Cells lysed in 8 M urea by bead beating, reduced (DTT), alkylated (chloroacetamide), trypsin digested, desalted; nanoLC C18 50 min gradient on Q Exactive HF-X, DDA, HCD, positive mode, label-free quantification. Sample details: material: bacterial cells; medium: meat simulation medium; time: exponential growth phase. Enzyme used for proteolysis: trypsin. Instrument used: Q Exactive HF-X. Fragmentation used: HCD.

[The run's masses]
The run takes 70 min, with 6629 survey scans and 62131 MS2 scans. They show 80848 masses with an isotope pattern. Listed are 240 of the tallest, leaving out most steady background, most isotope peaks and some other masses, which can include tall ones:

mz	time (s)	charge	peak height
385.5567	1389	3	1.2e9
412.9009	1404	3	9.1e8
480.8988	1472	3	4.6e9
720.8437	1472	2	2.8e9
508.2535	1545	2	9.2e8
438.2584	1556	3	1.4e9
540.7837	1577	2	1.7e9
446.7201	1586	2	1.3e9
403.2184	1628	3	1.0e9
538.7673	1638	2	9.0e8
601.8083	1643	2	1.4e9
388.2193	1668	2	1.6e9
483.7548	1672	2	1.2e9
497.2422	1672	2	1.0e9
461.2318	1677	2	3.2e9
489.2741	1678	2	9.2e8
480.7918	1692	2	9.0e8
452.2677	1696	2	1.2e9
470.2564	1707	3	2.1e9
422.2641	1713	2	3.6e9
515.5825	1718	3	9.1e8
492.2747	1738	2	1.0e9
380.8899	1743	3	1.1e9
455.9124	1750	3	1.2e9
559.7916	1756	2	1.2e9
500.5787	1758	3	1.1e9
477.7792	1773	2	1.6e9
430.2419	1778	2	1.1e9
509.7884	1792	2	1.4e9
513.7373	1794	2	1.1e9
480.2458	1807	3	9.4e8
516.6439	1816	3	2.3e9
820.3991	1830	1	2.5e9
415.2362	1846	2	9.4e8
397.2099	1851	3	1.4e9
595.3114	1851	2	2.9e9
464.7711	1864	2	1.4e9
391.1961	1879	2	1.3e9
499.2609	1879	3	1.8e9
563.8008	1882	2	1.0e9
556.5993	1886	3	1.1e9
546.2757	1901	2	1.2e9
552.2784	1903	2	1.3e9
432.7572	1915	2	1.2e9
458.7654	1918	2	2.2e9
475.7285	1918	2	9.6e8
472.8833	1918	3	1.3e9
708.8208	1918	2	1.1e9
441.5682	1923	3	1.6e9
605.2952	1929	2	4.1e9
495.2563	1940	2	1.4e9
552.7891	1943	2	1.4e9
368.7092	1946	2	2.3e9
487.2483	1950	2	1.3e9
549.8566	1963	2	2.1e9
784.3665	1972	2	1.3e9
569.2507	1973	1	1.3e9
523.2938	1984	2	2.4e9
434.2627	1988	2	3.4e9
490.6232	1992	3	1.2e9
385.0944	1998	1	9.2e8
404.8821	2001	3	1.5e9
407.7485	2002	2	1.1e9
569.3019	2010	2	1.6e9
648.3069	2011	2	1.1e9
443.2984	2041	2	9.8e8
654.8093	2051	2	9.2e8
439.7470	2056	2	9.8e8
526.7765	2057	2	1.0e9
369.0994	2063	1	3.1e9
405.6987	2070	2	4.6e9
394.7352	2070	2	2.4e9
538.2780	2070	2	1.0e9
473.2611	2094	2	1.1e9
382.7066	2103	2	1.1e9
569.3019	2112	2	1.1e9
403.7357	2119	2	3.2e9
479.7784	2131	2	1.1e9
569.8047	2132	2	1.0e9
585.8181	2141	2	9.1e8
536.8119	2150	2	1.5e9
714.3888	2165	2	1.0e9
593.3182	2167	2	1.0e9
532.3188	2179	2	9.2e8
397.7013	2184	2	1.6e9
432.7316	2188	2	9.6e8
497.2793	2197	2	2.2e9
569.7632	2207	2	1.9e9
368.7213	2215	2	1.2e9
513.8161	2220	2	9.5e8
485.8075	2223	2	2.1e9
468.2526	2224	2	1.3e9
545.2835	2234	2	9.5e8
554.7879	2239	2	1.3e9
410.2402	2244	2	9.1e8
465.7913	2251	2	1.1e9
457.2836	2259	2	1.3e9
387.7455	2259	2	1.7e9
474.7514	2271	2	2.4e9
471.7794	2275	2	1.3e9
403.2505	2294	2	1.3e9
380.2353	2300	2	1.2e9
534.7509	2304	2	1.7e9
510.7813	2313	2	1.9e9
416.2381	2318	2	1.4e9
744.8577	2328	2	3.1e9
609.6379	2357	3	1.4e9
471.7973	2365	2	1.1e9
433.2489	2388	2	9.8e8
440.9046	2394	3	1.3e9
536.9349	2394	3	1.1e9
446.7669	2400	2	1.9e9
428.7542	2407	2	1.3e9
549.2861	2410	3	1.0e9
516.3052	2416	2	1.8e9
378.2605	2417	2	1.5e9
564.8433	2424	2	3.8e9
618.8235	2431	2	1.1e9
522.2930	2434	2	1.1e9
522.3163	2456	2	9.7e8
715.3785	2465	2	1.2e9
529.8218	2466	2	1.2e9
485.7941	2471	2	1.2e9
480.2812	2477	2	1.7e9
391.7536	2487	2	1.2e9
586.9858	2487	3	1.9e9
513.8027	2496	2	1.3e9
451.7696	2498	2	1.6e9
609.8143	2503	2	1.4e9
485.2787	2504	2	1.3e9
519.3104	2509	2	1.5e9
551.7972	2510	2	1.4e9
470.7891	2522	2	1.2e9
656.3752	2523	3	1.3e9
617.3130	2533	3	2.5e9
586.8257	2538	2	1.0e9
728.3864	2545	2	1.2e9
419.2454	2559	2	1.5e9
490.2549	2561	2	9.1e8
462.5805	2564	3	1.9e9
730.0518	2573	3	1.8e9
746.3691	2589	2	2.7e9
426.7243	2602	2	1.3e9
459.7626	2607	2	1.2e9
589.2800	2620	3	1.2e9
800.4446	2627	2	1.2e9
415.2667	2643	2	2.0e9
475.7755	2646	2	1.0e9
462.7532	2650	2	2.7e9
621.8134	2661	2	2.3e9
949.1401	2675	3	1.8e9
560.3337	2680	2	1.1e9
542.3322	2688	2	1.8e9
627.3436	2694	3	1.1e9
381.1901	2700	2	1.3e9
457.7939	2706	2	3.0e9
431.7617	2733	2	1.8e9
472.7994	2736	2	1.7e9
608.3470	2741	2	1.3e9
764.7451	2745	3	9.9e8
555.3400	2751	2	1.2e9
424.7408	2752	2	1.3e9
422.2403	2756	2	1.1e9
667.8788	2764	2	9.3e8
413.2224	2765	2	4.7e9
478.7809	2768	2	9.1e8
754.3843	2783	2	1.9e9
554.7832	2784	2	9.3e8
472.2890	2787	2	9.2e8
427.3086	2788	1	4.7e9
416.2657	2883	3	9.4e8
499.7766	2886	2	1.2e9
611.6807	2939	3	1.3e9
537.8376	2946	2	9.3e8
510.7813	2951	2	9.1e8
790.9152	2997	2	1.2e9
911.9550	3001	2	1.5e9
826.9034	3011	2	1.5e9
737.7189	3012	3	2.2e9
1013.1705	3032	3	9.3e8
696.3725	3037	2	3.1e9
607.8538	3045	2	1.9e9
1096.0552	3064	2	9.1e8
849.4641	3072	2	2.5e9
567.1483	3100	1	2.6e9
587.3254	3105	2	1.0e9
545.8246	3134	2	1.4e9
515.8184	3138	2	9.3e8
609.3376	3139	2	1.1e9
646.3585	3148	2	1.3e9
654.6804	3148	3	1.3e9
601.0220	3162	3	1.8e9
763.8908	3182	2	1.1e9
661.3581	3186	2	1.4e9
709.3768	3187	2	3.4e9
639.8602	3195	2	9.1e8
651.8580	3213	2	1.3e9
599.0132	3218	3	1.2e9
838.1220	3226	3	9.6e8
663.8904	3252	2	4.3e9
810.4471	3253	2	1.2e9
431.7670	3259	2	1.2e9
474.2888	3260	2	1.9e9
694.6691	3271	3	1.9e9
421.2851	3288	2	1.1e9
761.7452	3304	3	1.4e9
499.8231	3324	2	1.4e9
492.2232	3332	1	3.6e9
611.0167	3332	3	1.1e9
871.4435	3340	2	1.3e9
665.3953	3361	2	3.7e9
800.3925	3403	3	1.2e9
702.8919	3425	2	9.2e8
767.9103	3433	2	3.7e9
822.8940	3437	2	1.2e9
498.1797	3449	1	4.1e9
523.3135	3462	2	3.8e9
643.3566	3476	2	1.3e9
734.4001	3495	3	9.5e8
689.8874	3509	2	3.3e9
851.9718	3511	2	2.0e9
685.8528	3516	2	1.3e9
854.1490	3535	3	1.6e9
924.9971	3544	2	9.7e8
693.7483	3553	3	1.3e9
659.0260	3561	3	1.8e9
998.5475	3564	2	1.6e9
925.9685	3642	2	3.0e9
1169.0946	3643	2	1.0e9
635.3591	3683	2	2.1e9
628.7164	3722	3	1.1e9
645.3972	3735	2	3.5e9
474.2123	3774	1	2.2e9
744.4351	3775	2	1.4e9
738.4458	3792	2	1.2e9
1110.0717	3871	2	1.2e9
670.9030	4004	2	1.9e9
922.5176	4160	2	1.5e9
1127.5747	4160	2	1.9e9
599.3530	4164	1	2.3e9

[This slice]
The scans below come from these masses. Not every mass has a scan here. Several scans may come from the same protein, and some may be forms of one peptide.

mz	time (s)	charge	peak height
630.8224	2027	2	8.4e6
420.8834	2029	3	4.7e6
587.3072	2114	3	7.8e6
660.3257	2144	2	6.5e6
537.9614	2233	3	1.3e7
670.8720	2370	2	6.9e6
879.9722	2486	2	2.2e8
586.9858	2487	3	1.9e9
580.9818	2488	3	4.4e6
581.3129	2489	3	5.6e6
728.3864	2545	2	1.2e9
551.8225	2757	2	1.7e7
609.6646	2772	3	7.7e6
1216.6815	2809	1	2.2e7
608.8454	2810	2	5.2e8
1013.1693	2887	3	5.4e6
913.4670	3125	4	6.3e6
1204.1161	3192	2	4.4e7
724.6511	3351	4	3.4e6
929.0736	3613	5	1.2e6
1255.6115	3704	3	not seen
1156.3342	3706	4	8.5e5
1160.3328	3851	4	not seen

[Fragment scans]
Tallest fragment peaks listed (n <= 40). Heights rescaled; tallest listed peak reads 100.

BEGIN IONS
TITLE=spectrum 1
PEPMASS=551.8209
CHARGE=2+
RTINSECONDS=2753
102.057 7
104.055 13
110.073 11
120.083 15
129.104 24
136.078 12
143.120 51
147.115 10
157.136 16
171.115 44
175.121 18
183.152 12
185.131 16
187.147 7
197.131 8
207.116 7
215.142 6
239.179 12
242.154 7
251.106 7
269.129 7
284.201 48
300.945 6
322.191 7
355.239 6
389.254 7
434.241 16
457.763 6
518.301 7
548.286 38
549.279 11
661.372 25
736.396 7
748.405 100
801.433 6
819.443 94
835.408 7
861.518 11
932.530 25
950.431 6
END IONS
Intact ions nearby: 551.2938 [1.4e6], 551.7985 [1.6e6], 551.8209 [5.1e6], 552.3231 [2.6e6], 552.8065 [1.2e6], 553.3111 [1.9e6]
Assigned peaks: 143.120 is a2, 157.136 is internal-LA-CO, 171.115 is b2, 175.121 is y1, 185.131 is internal-LA, 284.201 is b3, 355.239 is b4, 434.241 is y4, 457.763 is y9-H2O(2+), 548.286 is y5, 661.372 is y6, 748.405 is y7, 801.433 is y8-H2O, 819.443 is y8, 932.530 is y9
Candidate: GLLASLNSTAR 99%

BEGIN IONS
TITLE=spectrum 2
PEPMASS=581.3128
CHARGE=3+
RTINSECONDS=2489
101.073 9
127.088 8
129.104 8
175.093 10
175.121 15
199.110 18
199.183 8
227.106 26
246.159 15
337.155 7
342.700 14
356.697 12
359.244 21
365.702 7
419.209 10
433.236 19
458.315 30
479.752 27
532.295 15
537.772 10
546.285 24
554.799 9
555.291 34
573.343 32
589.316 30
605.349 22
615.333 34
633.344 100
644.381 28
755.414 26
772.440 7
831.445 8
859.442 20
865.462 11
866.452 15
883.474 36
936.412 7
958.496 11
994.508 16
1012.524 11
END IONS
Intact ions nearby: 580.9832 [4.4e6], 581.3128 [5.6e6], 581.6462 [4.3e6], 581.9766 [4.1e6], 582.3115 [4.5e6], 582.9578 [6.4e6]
Assigned peaks: 101.073 is imm. Q, 175.121 is y1, 199.110 is internal-TP, 227.106 is internal-PE, 246.159 is y2, 356.697 is b6-H2O(2+), 359.244 is y3, 365.702 is b6(2+), 419.209 is b3, 433.236 is y8-H2O(2+), 458.315 is y4, 532.295 is b4, 546.285 is y10-H2O(2+), 555.291 is y10(2+), 573.343 is y5, 605.349 is a5, 615.333 is b5-H2O, 633.344 is b5, 644.381 is y6, 755.414 is y7-NH3, 772.440 is y7, 831.445 is a7, 859.442 is b7, 865.462 is y8-H2O, 866.452 is y8-NH3, 883.474 is y8, 994.508 is y9-H2O, 1012.524 is y9
Candidate: FRDLTPEQ[-17.0265]QADVIAR 35%

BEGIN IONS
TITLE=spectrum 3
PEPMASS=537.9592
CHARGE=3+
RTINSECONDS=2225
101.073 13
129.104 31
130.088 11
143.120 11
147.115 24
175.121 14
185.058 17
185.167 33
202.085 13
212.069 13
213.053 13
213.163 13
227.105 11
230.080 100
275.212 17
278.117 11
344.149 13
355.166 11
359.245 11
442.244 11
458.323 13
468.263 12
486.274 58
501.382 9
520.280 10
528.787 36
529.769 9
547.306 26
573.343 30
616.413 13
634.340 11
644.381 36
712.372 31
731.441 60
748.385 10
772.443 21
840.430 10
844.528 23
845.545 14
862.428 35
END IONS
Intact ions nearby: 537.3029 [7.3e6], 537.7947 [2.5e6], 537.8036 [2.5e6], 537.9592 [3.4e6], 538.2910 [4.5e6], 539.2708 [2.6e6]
Assigned peaks: 101.073 is imm. Q, 175.121 is y1, 355.166 is internal-PEQ, 359.245 is y3, 442.244 is y8-NH3(2+), 468.263 is b4-H2O, 486.274 is b4, 573.343 is y5, 644.381 is y6, 712.372 is b6, 772.443 is y7, 840.430 is b7
Candidate: RDLTPEQQADVIAR 99%

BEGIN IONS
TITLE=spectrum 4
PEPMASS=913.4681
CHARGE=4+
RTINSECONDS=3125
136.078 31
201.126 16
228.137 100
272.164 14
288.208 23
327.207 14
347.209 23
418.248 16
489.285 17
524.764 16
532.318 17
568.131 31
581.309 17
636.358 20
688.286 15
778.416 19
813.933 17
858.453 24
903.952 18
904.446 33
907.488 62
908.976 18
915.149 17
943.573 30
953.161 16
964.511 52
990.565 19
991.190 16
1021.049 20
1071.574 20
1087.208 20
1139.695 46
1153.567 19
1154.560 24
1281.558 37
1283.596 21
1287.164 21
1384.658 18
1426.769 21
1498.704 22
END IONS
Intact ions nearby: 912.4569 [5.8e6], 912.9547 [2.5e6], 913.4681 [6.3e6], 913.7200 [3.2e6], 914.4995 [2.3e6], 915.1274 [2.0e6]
Assigned peaks: 136.078 is imm. Y, 228.137 is b2, 272.164 is internal-TGL, 288.208 is y2, 907.488 is y16(2+), 953.161 is y26(3+), 964.511 is y17(2+), 1021.049 is y18(2+), 1071.574 is y19(2+)
Candidate: LNYGC[+57.0215]ALDGISNTQTINPTGLGKDEETRIDNLR at M+2 40%; alternatively LNYGC[+57.0215]ALDGISN[+0.9840]TQTINPTGLGKDEETRIDNLR at M+1 15%

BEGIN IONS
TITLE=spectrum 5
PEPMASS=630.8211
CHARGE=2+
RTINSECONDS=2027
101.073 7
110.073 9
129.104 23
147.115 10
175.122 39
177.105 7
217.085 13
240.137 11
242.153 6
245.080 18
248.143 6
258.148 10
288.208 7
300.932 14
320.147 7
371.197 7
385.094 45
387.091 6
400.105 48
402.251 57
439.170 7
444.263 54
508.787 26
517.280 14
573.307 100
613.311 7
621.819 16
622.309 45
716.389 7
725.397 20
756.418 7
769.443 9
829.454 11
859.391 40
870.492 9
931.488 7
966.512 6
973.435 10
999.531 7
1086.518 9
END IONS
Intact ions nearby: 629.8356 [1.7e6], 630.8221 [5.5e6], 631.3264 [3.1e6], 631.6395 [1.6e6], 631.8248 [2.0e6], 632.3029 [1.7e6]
Assigned peaks: 175.122 is y1, 217.085 is a2, 245.080 is b2, 288.208 is y2, 402.251 is y3, 444.263 is y7(2+), 508.787 is y8(2+), 517.280 is y4, 573.307 is y9(2+), 621.819 is precursor-H2O(2+), 622.309 is precursor-NH3(2+), 769.443 is y6-NH3, 859.391 is b7, 870.492 is y7-NH3, 973.435 is b8, 999.531 is y8-NH3, 1086.518 is b9
Candidate: DEETRIDNLR 99%

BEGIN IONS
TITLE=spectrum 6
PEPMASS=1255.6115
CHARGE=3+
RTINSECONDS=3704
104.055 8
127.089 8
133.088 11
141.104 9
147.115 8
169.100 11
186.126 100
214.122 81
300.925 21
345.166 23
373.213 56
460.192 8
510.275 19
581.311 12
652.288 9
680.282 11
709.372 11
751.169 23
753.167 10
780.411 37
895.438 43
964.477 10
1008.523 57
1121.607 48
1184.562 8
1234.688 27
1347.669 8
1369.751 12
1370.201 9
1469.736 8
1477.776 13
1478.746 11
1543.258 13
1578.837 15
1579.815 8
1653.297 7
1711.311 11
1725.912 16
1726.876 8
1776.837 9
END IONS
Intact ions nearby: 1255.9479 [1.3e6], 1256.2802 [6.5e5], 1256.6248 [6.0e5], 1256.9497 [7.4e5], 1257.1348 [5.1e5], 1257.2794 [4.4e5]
Assigned peaks: 104.055 is imm. M, 147.115 is y1, 186.126 is a2, 214.122 is b2, 345.166 is b3, 373.213 is y3, 460.192 is b4, 510.275 is y4, 581.311 is y5, 652.288 is a6, 680.282 is b6, 709.372 is y6, 780.411 is y7, 895.438 is y8, 1008.523 is y9, 1121.607 is y10, 1234.688 is y11, 1469.736 is y26(2+), 1477.776 is y13, 1543.258 is y27(2+), 1578.837 is y14, 1653.297 is y29(2+), 1725.912 is y15
Candidate: NVMDGYFDNSGYHLNVNVFTNELLLDAQAHPEK 99%

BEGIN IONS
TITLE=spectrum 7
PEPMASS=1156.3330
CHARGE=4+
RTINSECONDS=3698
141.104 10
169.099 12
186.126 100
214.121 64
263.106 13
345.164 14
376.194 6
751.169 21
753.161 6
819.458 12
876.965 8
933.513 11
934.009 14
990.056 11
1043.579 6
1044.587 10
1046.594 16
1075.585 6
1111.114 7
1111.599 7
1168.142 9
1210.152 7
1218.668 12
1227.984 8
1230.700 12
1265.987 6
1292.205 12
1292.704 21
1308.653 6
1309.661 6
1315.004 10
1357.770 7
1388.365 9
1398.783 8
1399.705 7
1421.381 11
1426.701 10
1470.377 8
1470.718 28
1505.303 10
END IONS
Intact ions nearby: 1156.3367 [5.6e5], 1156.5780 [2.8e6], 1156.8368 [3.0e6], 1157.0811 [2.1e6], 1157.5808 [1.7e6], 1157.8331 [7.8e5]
Against scan 6, the neutral mass is about 857.49 Da heavier. Shared peaks include scan 6's b2 and b3. Shifted by that mass: that scan's y3 to 1230.700 (y10 here).
Assigned peaks: 186.126 is a2, 214.121 is b2, 263.106 is internal-FD, 345.164 is b3, 819.458 is y14(2+), 876.965 is y15(2+), 933.513 is y16(2+), 934.009 is y16(2+)+i, 990.056 is y17(2+), 1046.594 is y18(2+), 1111.114 is y19(2+), 1168.142 is y20(2+), 1210.152 is y21-NH3(2+), 1218.668 is y21(2+), 1230.700 is y10, 1265.987 is y33(3+), 1292.205 is y22(2+), 1292.704 is y22(2+)+i, 1315.004 is y34(3+), 1388.365 is y36(3+), 1398.783 is y24(2+), 1426.701 is y37(3+), 1470.377 is y38(3+), 1470.718 is y38(3+)+i, 1505.303 is y26(2+)
Candidate: NVMDGYFDNSGYHLNVNVFTNELLLDAQAHPEKYPNLTIR 90%

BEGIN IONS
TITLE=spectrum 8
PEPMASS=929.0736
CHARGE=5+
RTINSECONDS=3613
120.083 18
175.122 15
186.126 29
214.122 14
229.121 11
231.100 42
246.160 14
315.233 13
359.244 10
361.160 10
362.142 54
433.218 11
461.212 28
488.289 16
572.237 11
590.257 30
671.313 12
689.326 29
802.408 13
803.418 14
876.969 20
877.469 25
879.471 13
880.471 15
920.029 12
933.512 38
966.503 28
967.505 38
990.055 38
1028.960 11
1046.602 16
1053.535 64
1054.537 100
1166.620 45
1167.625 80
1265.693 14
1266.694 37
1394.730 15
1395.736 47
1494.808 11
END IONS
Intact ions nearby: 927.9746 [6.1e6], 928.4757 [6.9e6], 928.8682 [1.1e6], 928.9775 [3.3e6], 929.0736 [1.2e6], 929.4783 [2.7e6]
Assigned peaks: 120.083 is imm. F, 175.122 is y1, 186.126 is a2, 214.122 is b2, 361.160 is b3, 876.969 is y15(2+), 877.469 is y15(2+)+i, 933.512 is y16(2+), 990.055 is y17(2+), 1046.602 is y18(2+)
Candidate: NVM[+15.9949]DGYFDNSGYHLNVNVFTNELLLDAQAHPEKYPNLTIR at M+3 35%; alternatively NVM[+15.9949]DGYFDNSGYHLN[+0.9840]VNVFTNELLLDAQAHPEKYPNLTIR at M+2 5%; alternatively NVM[+15.9949]DGYFDN[+0.9840]SGYHLNVNVFTNELLLDAQAHPEKYPNLTIR at M+2 5%; alternatively NVM[+15.9949]DGYFDNSGYHLNVN[+0.9840]VFTNELLLDAQAHPEKYPNLTIR at M+2 5%

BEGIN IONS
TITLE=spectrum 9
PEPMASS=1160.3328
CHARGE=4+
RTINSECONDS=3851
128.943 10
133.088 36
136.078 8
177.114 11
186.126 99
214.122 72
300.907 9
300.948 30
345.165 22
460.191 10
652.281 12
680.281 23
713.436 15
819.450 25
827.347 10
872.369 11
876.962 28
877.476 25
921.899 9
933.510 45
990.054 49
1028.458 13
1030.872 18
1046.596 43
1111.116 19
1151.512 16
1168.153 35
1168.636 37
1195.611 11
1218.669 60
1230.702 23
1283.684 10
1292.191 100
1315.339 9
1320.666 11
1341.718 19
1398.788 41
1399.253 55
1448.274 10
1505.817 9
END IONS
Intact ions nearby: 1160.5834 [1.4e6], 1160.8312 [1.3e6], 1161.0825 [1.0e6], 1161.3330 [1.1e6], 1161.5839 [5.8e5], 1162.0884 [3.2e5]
Compared with scan 7, this peptide measures about 16.00 Da heavier. Recurring here: that scan's y15(2+), y16(2+), y17(2+), y18(2+), y19(2+), y20(2+), y21(2+) and y22(2+).
Assigned peaks: 136.078 is imm. Y, 186.126 is a2, 214.122 is b2, 713.436 is y6, 819.450 is y14(2+), 872.369 is b15(2+), 876.962 is y15(2+), 921.899 is b16(2+), 933.510 is y16(2+), 990.054 is y17(2+), 1028.458 is b18(2+), 1046.596 is y18(2+), 1111.116 is y19(2+), 1168.153 is y20(2+), 1218.669 is y21(2+), 1230.702 is y10, 1283.684 is y22-NH3(2+), 1292.191 is y22(2+), 1341.718 is y23(2+), 1448.274 is y25(2+)
Candidate: NVM[+15.9949]DGYFDNSGYHLNVNVFTNELLLDAQAHPEKYPNLTIR 65%; alternatively NVMDGYFDNSGYH[+15.9949]LNVNVFTNELLLDAQAHPEKYPNLTIR 20%

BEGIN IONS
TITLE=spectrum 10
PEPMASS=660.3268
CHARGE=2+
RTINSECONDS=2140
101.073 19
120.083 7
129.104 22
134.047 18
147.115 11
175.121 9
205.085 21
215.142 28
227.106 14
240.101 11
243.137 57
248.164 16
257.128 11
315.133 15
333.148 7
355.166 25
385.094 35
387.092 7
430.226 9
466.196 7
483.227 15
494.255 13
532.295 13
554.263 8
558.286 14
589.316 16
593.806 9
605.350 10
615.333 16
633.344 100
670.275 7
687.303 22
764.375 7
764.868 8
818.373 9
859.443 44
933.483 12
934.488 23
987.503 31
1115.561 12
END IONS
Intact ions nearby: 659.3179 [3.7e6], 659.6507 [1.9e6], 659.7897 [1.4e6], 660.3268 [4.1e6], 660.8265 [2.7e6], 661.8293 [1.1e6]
Assigned peaks: 101.073 is imm. Q, 120.083 is imm. F, 134.047 is y1, 205.085 is y2, 215.142 is internal-LT, 227.106 is internal-PE, 257.128 is internal-QQ, 315.133 is y3-H2O, 333.148 is y3, 355.166 is internal-PEQ, 430.226 is b7(2+), 483.227 is internal-PEQQ, 494.255 is b8(2+), 532.295 is b4, 554.263 is internal-PEQQA, 558.286 is b9(2+), 593.806 is b10(2+), 605.350 is a5, 615.333 is b5-H2O, 633.344 is b5, 670.275 is y6-NH3, 687.303 is y6, 859.443 is b7, 987.503 is b8, 1115.561 is b9
Candidate: FRDLTPEQQAD 99%

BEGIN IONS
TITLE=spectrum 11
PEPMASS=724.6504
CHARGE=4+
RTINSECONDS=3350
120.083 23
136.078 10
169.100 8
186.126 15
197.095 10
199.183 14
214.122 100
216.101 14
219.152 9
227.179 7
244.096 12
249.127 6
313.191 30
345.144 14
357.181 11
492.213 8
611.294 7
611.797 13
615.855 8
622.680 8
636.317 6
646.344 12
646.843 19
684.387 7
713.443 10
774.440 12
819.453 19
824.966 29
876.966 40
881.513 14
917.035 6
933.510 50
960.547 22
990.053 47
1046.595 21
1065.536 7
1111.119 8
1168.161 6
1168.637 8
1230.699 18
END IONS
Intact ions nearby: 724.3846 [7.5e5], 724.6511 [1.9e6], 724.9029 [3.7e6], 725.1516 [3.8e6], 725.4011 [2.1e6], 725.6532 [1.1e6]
Relative to scan 7, the neutral mass is about 1726.73 Da lighter. Recurring here: scan 7's y10, y14(2+), y15(2+), y16(2+), y17(2+), y18(2+) and y19(2+).
Assigned peaks: 120.083 is imm. F, 136.078 is imm. Y, 186.126 is a2, 197.095 is b2-NH3, 199.183 is internal-LL-CO, 214.122 is b2, 216.101 is internal-TN, 227.179 is internal-LL, 244.096 is internal-NE, 249.127 is internal-FT, 313.191 is b3, 345.144 is internal-TNE, 357.181 is internal-NEL, 492.213 is internal-FTNE, 615.855 is y10(2+), 622.680 is y16(3+), 684.387 is y11(2+), 713.443 is y6, 819.453 is y14(2+), 876.966 is y15(2+), 933.510 is y16(2+), 990.053 is y17(2+), 1046.595 is y18(2+), 1111.119 is y19(2+), 1230.699 is y10
Candidate: VNVFTNELLLDAQAHPEKYPNLTIR 90%

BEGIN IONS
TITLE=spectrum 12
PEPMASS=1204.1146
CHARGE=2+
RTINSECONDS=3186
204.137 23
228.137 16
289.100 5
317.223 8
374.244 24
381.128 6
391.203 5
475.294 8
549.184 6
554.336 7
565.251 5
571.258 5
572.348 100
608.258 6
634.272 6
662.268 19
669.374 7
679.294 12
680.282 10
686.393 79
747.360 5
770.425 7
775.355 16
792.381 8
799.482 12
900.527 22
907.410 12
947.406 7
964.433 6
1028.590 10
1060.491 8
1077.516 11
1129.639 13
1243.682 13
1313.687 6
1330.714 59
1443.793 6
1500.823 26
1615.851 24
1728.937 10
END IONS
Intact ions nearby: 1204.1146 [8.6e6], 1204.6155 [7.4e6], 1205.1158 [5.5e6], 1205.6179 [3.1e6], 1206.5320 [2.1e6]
Assigned peaks: 204.137 is y2, 228.137 is b2, 289.100 is internal-GC[+57.0215]A, 317.223 is y3, 374.244 is y4, 381.128 is internal-YGC[+57.0215], 391.203 is b3, 475.294 is y5, 554.336 is y6-H2O, 572.348 is y6, 608.258 is b5, 662.268 is b6-NH3, 679.294 is b6, 686.393 is y7, 775.355 is b7-NH3, 792.381 is b7, 799.482 is y8, 900.527 is y9, 907.410 is b8, 947.406 is b9-NH3, 964.433 is b9, 1028.590 is y10, 1060.491 is b10-NH3, 1077.516 is b10, 1129.639 is y11, 1243.682 is y12, 1313.687 is y13-NH3, 1330.714 is y13, 1443.793 is y14, 1500.823 is y15, 1615.851 is y16, 1728.937 is y17
Candidate: LNYGC[+57.0215]ALDGISNTQTINPTGLGK 99%

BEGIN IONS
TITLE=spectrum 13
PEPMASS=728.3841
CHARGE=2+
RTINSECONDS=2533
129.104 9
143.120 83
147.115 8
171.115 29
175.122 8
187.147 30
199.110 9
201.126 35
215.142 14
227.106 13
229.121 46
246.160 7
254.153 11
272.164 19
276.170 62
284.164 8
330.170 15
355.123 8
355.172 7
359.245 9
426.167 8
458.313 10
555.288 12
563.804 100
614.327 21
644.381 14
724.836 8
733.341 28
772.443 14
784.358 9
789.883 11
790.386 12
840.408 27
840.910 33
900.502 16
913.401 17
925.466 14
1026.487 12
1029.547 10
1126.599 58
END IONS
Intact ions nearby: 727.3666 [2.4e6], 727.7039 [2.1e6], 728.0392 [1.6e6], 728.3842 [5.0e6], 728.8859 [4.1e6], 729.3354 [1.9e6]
Against scan 3, this peptide measures about 156.10 Da lighter. The peaks in common include that scan's y1, y3, y6 and y7. Moved by the same mass: that scan's b4 to 330.170 (b3 here).
Assigned peaks: 171.115 is internal-TP-CO, 175.122 is y1, 187.147 is internal-LT-CO, 199.110 is internal-TP, 201.126 is a2, 215.142 is internal-LT, 227.106 is internal-PE, 229.121 is b2, 246.160 is y2, 330.170 is b3, 359.245 is y3, 458.313 is y4, 555.288 is y10-NH3(2+), 563.804 is y10(2+), 614.327 is y11(2+), 644.381 is y6, 772.443 is y7, 900.502 is y8, 1029.547 is y9, 1126.599 is y10
Candidate: DLTPEQQADVIAR 99%

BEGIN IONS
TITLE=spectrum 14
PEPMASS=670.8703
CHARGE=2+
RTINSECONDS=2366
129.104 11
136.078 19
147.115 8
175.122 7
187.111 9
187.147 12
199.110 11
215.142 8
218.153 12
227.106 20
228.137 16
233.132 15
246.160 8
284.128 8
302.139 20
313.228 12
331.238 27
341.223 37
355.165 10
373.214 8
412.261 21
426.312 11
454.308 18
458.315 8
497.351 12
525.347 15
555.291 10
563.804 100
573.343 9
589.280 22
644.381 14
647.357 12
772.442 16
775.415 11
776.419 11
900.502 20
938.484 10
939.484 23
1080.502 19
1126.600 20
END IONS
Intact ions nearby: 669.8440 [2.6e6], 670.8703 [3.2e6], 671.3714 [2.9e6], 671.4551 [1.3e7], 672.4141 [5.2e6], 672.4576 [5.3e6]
Relative to scan 13, this peptide measures about 115.03 Da lighter. Recurring here: that scan's y1, y2, y4, y6, y7, y8, y10 and y10(2+). Shifted by that mass: that scan's b3 to 215.142 (b2 here).
Assigned peaks: 175.122 is y1, 187.147 is a2, 215.142 is b2, 246.160 is y2, 355.165 is internal-PEQ, 458.315 is y4, 555.291 is y10-NH3(2+), 563.804 is y10(2+), 573.343 is y5, 644.381 is y6, 772.442 is y7, 900.502 is y8, 1126.600 is y10
Candidate: LTPEQQADVIAR 99%

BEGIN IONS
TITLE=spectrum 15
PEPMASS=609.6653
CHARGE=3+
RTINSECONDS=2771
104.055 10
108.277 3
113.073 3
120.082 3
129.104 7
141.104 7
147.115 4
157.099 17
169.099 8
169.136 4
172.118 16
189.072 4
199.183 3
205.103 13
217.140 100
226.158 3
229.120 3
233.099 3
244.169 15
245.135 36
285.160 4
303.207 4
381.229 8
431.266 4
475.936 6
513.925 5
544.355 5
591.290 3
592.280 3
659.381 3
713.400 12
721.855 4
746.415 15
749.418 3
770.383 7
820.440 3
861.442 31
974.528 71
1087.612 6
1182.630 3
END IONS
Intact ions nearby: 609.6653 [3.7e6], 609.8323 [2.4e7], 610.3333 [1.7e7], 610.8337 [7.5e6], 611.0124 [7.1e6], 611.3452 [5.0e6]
Assigned peaks: 104.055 is imm. M, 129.104 is y1-H2O, 147.115 is y1, 205.103 is a2, 226.158 is y2-H2O, 233.099 is b2, 244.169 is y2, 713.400 is y13(2+)
Candidate: TMPAPVGEYSHVTIVPK at M+1 85%

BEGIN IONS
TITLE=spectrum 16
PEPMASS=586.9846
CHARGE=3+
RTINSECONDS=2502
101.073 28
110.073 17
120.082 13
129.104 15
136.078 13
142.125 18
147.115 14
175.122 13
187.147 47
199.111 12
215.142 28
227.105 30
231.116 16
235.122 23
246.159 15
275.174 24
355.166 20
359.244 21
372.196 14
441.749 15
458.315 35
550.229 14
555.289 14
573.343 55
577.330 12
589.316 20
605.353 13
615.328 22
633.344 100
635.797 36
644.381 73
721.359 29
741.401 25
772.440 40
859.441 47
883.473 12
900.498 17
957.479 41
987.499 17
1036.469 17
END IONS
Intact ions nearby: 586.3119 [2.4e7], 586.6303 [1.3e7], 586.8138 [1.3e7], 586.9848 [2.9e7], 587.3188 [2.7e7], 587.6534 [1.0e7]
Compared with scan 3, this peptide measures about 147.08 Da heavier. The peaks in common include scan 3's y1, y3, y5, y6 and y7. Moved by the same mass: scan 3's b4 to 633.344 (b5 here), b6 to 859.441 (b7 here), b7 to 987.499 (b8 here).
Assigned peaks: 101.073 is imm. Q, 120.082 is imm. F, 175.122 is y1, 187.147 is internal-LT-CO, 199.111 is internal-TP, 215.142 is internal-LT, 227.105 is internal-PE, 246.159 is y2, 355.166 is internal-PEQ, 359.244 is y3, 441.749 is y8-H2O(2+), 458.315 is y4, 555.289 is y10-NH3(2+), 573.343 is y5, 605.353 is a5, 615.328 is b5-H2O, 633.344 is b5, 644.381 is y6, 772.440 is y7, 859.441 is b7, 883.473 is y8-NH3, 900.498 is y8, 987.499 is b8
Candidate: FRDLTPEQQADVIAR 99%

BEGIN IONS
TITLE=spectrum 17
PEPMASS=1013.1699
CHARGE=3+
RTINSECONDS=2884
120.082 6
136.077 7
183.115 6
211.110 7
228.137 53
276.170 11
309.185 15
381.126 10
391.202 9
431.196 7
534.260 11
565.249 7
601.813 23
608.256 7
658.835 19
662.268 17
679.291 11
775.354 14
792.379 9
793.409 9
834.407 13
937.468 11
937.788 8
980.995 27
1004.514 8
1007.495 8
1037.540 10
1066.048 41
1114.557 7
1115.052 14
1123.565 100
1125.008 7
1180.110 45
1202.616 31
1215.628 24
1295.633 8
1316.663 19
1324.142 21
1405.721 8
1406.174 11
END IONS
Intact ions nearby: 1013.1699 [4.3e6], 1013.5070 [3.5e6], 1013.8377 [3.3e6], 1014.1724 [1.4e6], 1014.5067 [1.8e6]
Against scan 12, the neutral mass is about 630.27 Da heavier. Shared peaks include that scan's b2, b3, b5, b6 and b7. Moved by the same mass: scan 12's y2 to 834.407 (y7 here), y4 to 1004.514 (y9 here), y6 to 1202.616 (y11 here), y7 to 1316.663 (y12 here).
Assigned peaks: 136.077 is imm. Y, 211.110 is b2-NH3, 228.137 is b2, 276.170 is y2, 381.126 is internal-YGC[+57.0215], 391.202 is b3, 431.196 is b4-NH3, 534.260 is y4, 601.813 is y11(2+), 608.256 is b5, 658.835 is y12(2+), 662.268 is b6-NH3, 679.291 is b6, 775.354 is b7-NH3, 792.379 is b7, 834.407 is y7, 937.468 is y17(2+), 980.995 is y18(2+), 1004.514 is y9, 1007.495 is precursor-NH3(3+), 1037.540 is y19(2+), 1066.048 is y20(2+), 1114.557 is y21-H2O(2+), 1115.052 is y21-NH3(2+), 1123.565 is y21(2+), 1180.110 is y22(2+), 1202.616 is y11, 1215.628 is y23(2+), 1295.633 is y24(2+), 1316.663 is y12, 1324.142 is y25(2+)
Candidate: LNYGC[+57.0215]ALDGISNTQTINPTGLGKDEETR 99%

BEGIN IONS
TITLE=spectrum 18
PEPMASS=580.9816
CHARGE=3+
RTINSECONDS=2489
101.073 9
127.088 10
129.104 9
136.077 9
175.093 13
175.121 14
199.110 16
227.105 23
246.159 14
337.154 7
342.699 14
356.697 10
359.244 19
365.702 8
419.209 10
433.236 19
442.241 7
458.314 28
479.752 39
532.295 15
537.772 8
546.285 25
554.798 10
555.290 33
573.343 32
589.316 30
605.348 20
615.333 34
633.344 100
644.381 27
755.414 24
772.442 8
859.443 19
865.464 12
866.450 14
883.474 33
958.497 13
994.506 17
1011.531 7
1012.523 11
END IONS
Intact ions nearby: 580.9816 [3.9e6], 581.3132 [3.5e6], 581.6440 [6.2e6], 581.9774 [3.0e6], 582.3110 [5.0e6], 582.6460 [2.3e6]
Assigned peaks: 101.073 is imm. Q, 175.121 is y1, 199.110 is internal-TP, 246.159 is y2, 337.154 is internal-PE[-18.0106]Q, 356.697 is b6-H2O(2+), 359.244 is y3, 365.702 is b6(2+), 419.209 is b3, 442.241 is y8-NH3(2+), 458.314 is y4, 532.295 is b4, 546.285 is y10-NH3(2+), 554.798 is y10(2+), 573.343 is y5, 605.348 is a5, 615.333 is b5-H2O, 633.344 is b5, 644.381 is y6, 755.414 is y7-NH3, 772.442 is y7, 883.474 is y8-NH3, 994.506 is y9-NH3, 1011.531 is y9
Candidate: FRDLTPE[-18.0106]QQADVIAR 45%

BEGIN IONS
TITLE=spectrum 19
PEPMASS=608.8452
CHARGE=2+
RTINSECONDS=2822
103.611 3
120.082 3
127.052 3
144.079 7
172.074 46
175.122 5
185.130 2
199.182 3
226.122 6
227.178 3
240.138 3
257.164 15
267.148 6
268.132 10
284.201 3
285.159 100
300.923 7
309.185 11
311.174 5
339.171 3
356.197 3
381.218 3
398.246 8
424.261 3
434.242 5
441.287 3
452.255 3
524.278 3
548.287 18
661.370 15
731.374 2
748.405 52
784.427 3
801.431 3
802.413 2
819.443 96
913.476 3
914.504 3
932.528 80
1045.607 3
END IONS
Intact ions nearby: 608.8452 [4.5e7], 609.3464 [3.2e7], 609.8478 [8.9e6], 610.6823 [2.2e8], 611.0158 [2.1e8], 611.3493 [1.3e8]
Against scan 1, the neutral mass is about 114.05 Da heavier. Shared peaks include scan 1's y1, y4, y5, y6, y7, y8 and y9. Moved by the same mass: scan 1's b2 to 285.159 (b3 here), b3 to 398.246 (b4 here).
Assigned peaks: 144.079 is a2, 172.074 is b2, 175.122 is y1, 185.130 is internal-LA, 199.182 is internal-LL-CO, 227.178 is internal-LL, 257.164 is a3, 267.148 is b3-H2O, 268.132 is b3-NH3, 284.201 is internal-GLL, 285.159 is b3, 381.218 is b4-NH3, 398.246 is b4, 434.242 is y4, 452.255 is b5-NH3, 548.287 is y5, 661.370 is y6, 731.374 is y7-NH3, 748.405 is y7, 801.431 is y8-H2O, 802.413 is y8-NH3, 819.443 is y8, 932.528 is y9, 1045.607 is y10
Candidate: NGLLASLNSTAR 99%

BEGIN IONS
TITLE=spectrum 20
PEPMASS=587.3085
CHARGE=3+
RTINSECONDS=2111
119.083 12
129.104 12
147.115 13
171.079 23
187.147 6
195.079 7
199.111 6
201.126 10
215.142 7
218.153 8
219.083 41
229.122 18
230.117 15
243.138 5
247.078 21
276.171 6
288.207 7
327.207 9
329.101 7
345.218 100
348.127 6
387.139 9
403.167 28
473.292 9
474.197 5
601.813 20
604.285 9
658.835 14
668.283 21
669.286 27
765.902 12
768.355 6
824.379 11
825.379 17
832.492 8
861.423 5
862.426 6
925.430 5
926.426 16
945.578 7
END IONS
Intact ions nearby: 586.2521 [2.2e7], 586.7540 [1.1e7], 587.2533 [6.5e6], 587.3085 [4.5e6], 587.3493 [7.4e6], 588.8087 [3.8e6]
Relative to scan 17, this peptide measures about 1277.58 Da lighter. The peaks in common include that scan's y2, y11(2+) and y12(2+).
Assigned peaks: 230.117 is b2, 276.171 is y2, 601.813 is y11(2+), 658.835 is y12(2+), 765.902 is y14(2+)
Candidate: TQTINPTGLGKDEETR 75%

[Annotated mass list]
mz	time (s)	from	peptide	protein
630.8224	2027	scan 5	DEETRIDNLR	pflB
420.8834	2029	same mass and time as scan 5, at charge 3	DEETRIDNLR	pflB
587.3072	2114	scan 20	TQTINPTGLGKDEETR (uncertain)	pflB, if the peptide is right
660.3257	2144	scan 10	FRDLTPEQQAD	pflB
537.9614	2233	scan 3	RDLTPEQQADVIAR	pflB
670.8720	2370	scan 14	LTPEQQADVIAR	pflB
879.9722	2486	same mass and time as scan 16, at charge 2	FRDLTPEQQADVIAR	pflB
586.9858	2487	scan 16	FRDLTPEQQADVIAR	pflB
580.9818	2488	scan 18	FRDLTPE[-18.0106]QQADVIAR (only a guess)	pflB, if the peptide is right
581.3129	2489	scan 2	FRDLTPEQ[-17.0265]QADVIAR (only a guess)	pflB, if the peptide is right
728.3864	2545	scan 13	DLTPEQQADVIAR	pflB
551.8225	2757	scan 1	GLLASLNSTAR	pflB
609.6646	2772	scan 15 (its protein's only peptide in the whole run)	TMPAPVGEYSHVTIVPK at M+1	RidA family protein (A0AAW9K375) (rests on one peptide)
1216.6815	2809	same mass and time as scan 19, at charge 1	NGLLASLNSTAR	pflB
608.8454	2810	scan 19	NGLLASLNSTAR	pflB
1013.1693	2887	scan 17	LNYGC[+57.0215]ALDGISNTQTINPTGLGKDEETR	pflB
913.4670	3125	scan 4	LNYGC[+57.0215]ALDGISNTQTINPTGLGKDEETRIDNLR at M+2 (only a guess)	pflB, if the peptide is right
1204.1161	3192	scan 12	LNYGC[+57.0215]ALDGISNTQTINPTGLGK	pflB
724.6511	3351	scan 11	VNVFTNELLLDAQAHPEKYPNLTIR	pflB
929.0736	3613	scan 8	NVM[+15.9949]DGYFDNSGYHLNVNVFTNELLLDAQAHPEKYPNLTIR at M+3 (only a guess)	pflB, if the peptide is right
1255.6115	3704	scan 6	NVMDGYFDNSGYHLNVNVFTNELLLDAQAHPEK	pflB
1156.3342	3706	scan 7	NVMDGYFDNSGYHLNVNVFTNELLLDAQAHPEKYPNLTIR	pflB
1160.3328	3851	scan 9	NVM[+15.9949]DGYFDNSGYHLNVNVFTNELLLDAQAHPEKYPNLTIR (site uncertain)	pflB

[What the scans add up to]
- Scans 1, 3, 5, 6, 7, 9, 10, 11, 12, 13, 14, 16, 17 and 19: 13 peptides of Formate acetyltransferase (pflB, A0AAW9KBM5). These scans cover residues 636-720 and 728-742 of its 748 residues. Scans 2, 4, 8, 18 and 20 may belong here too.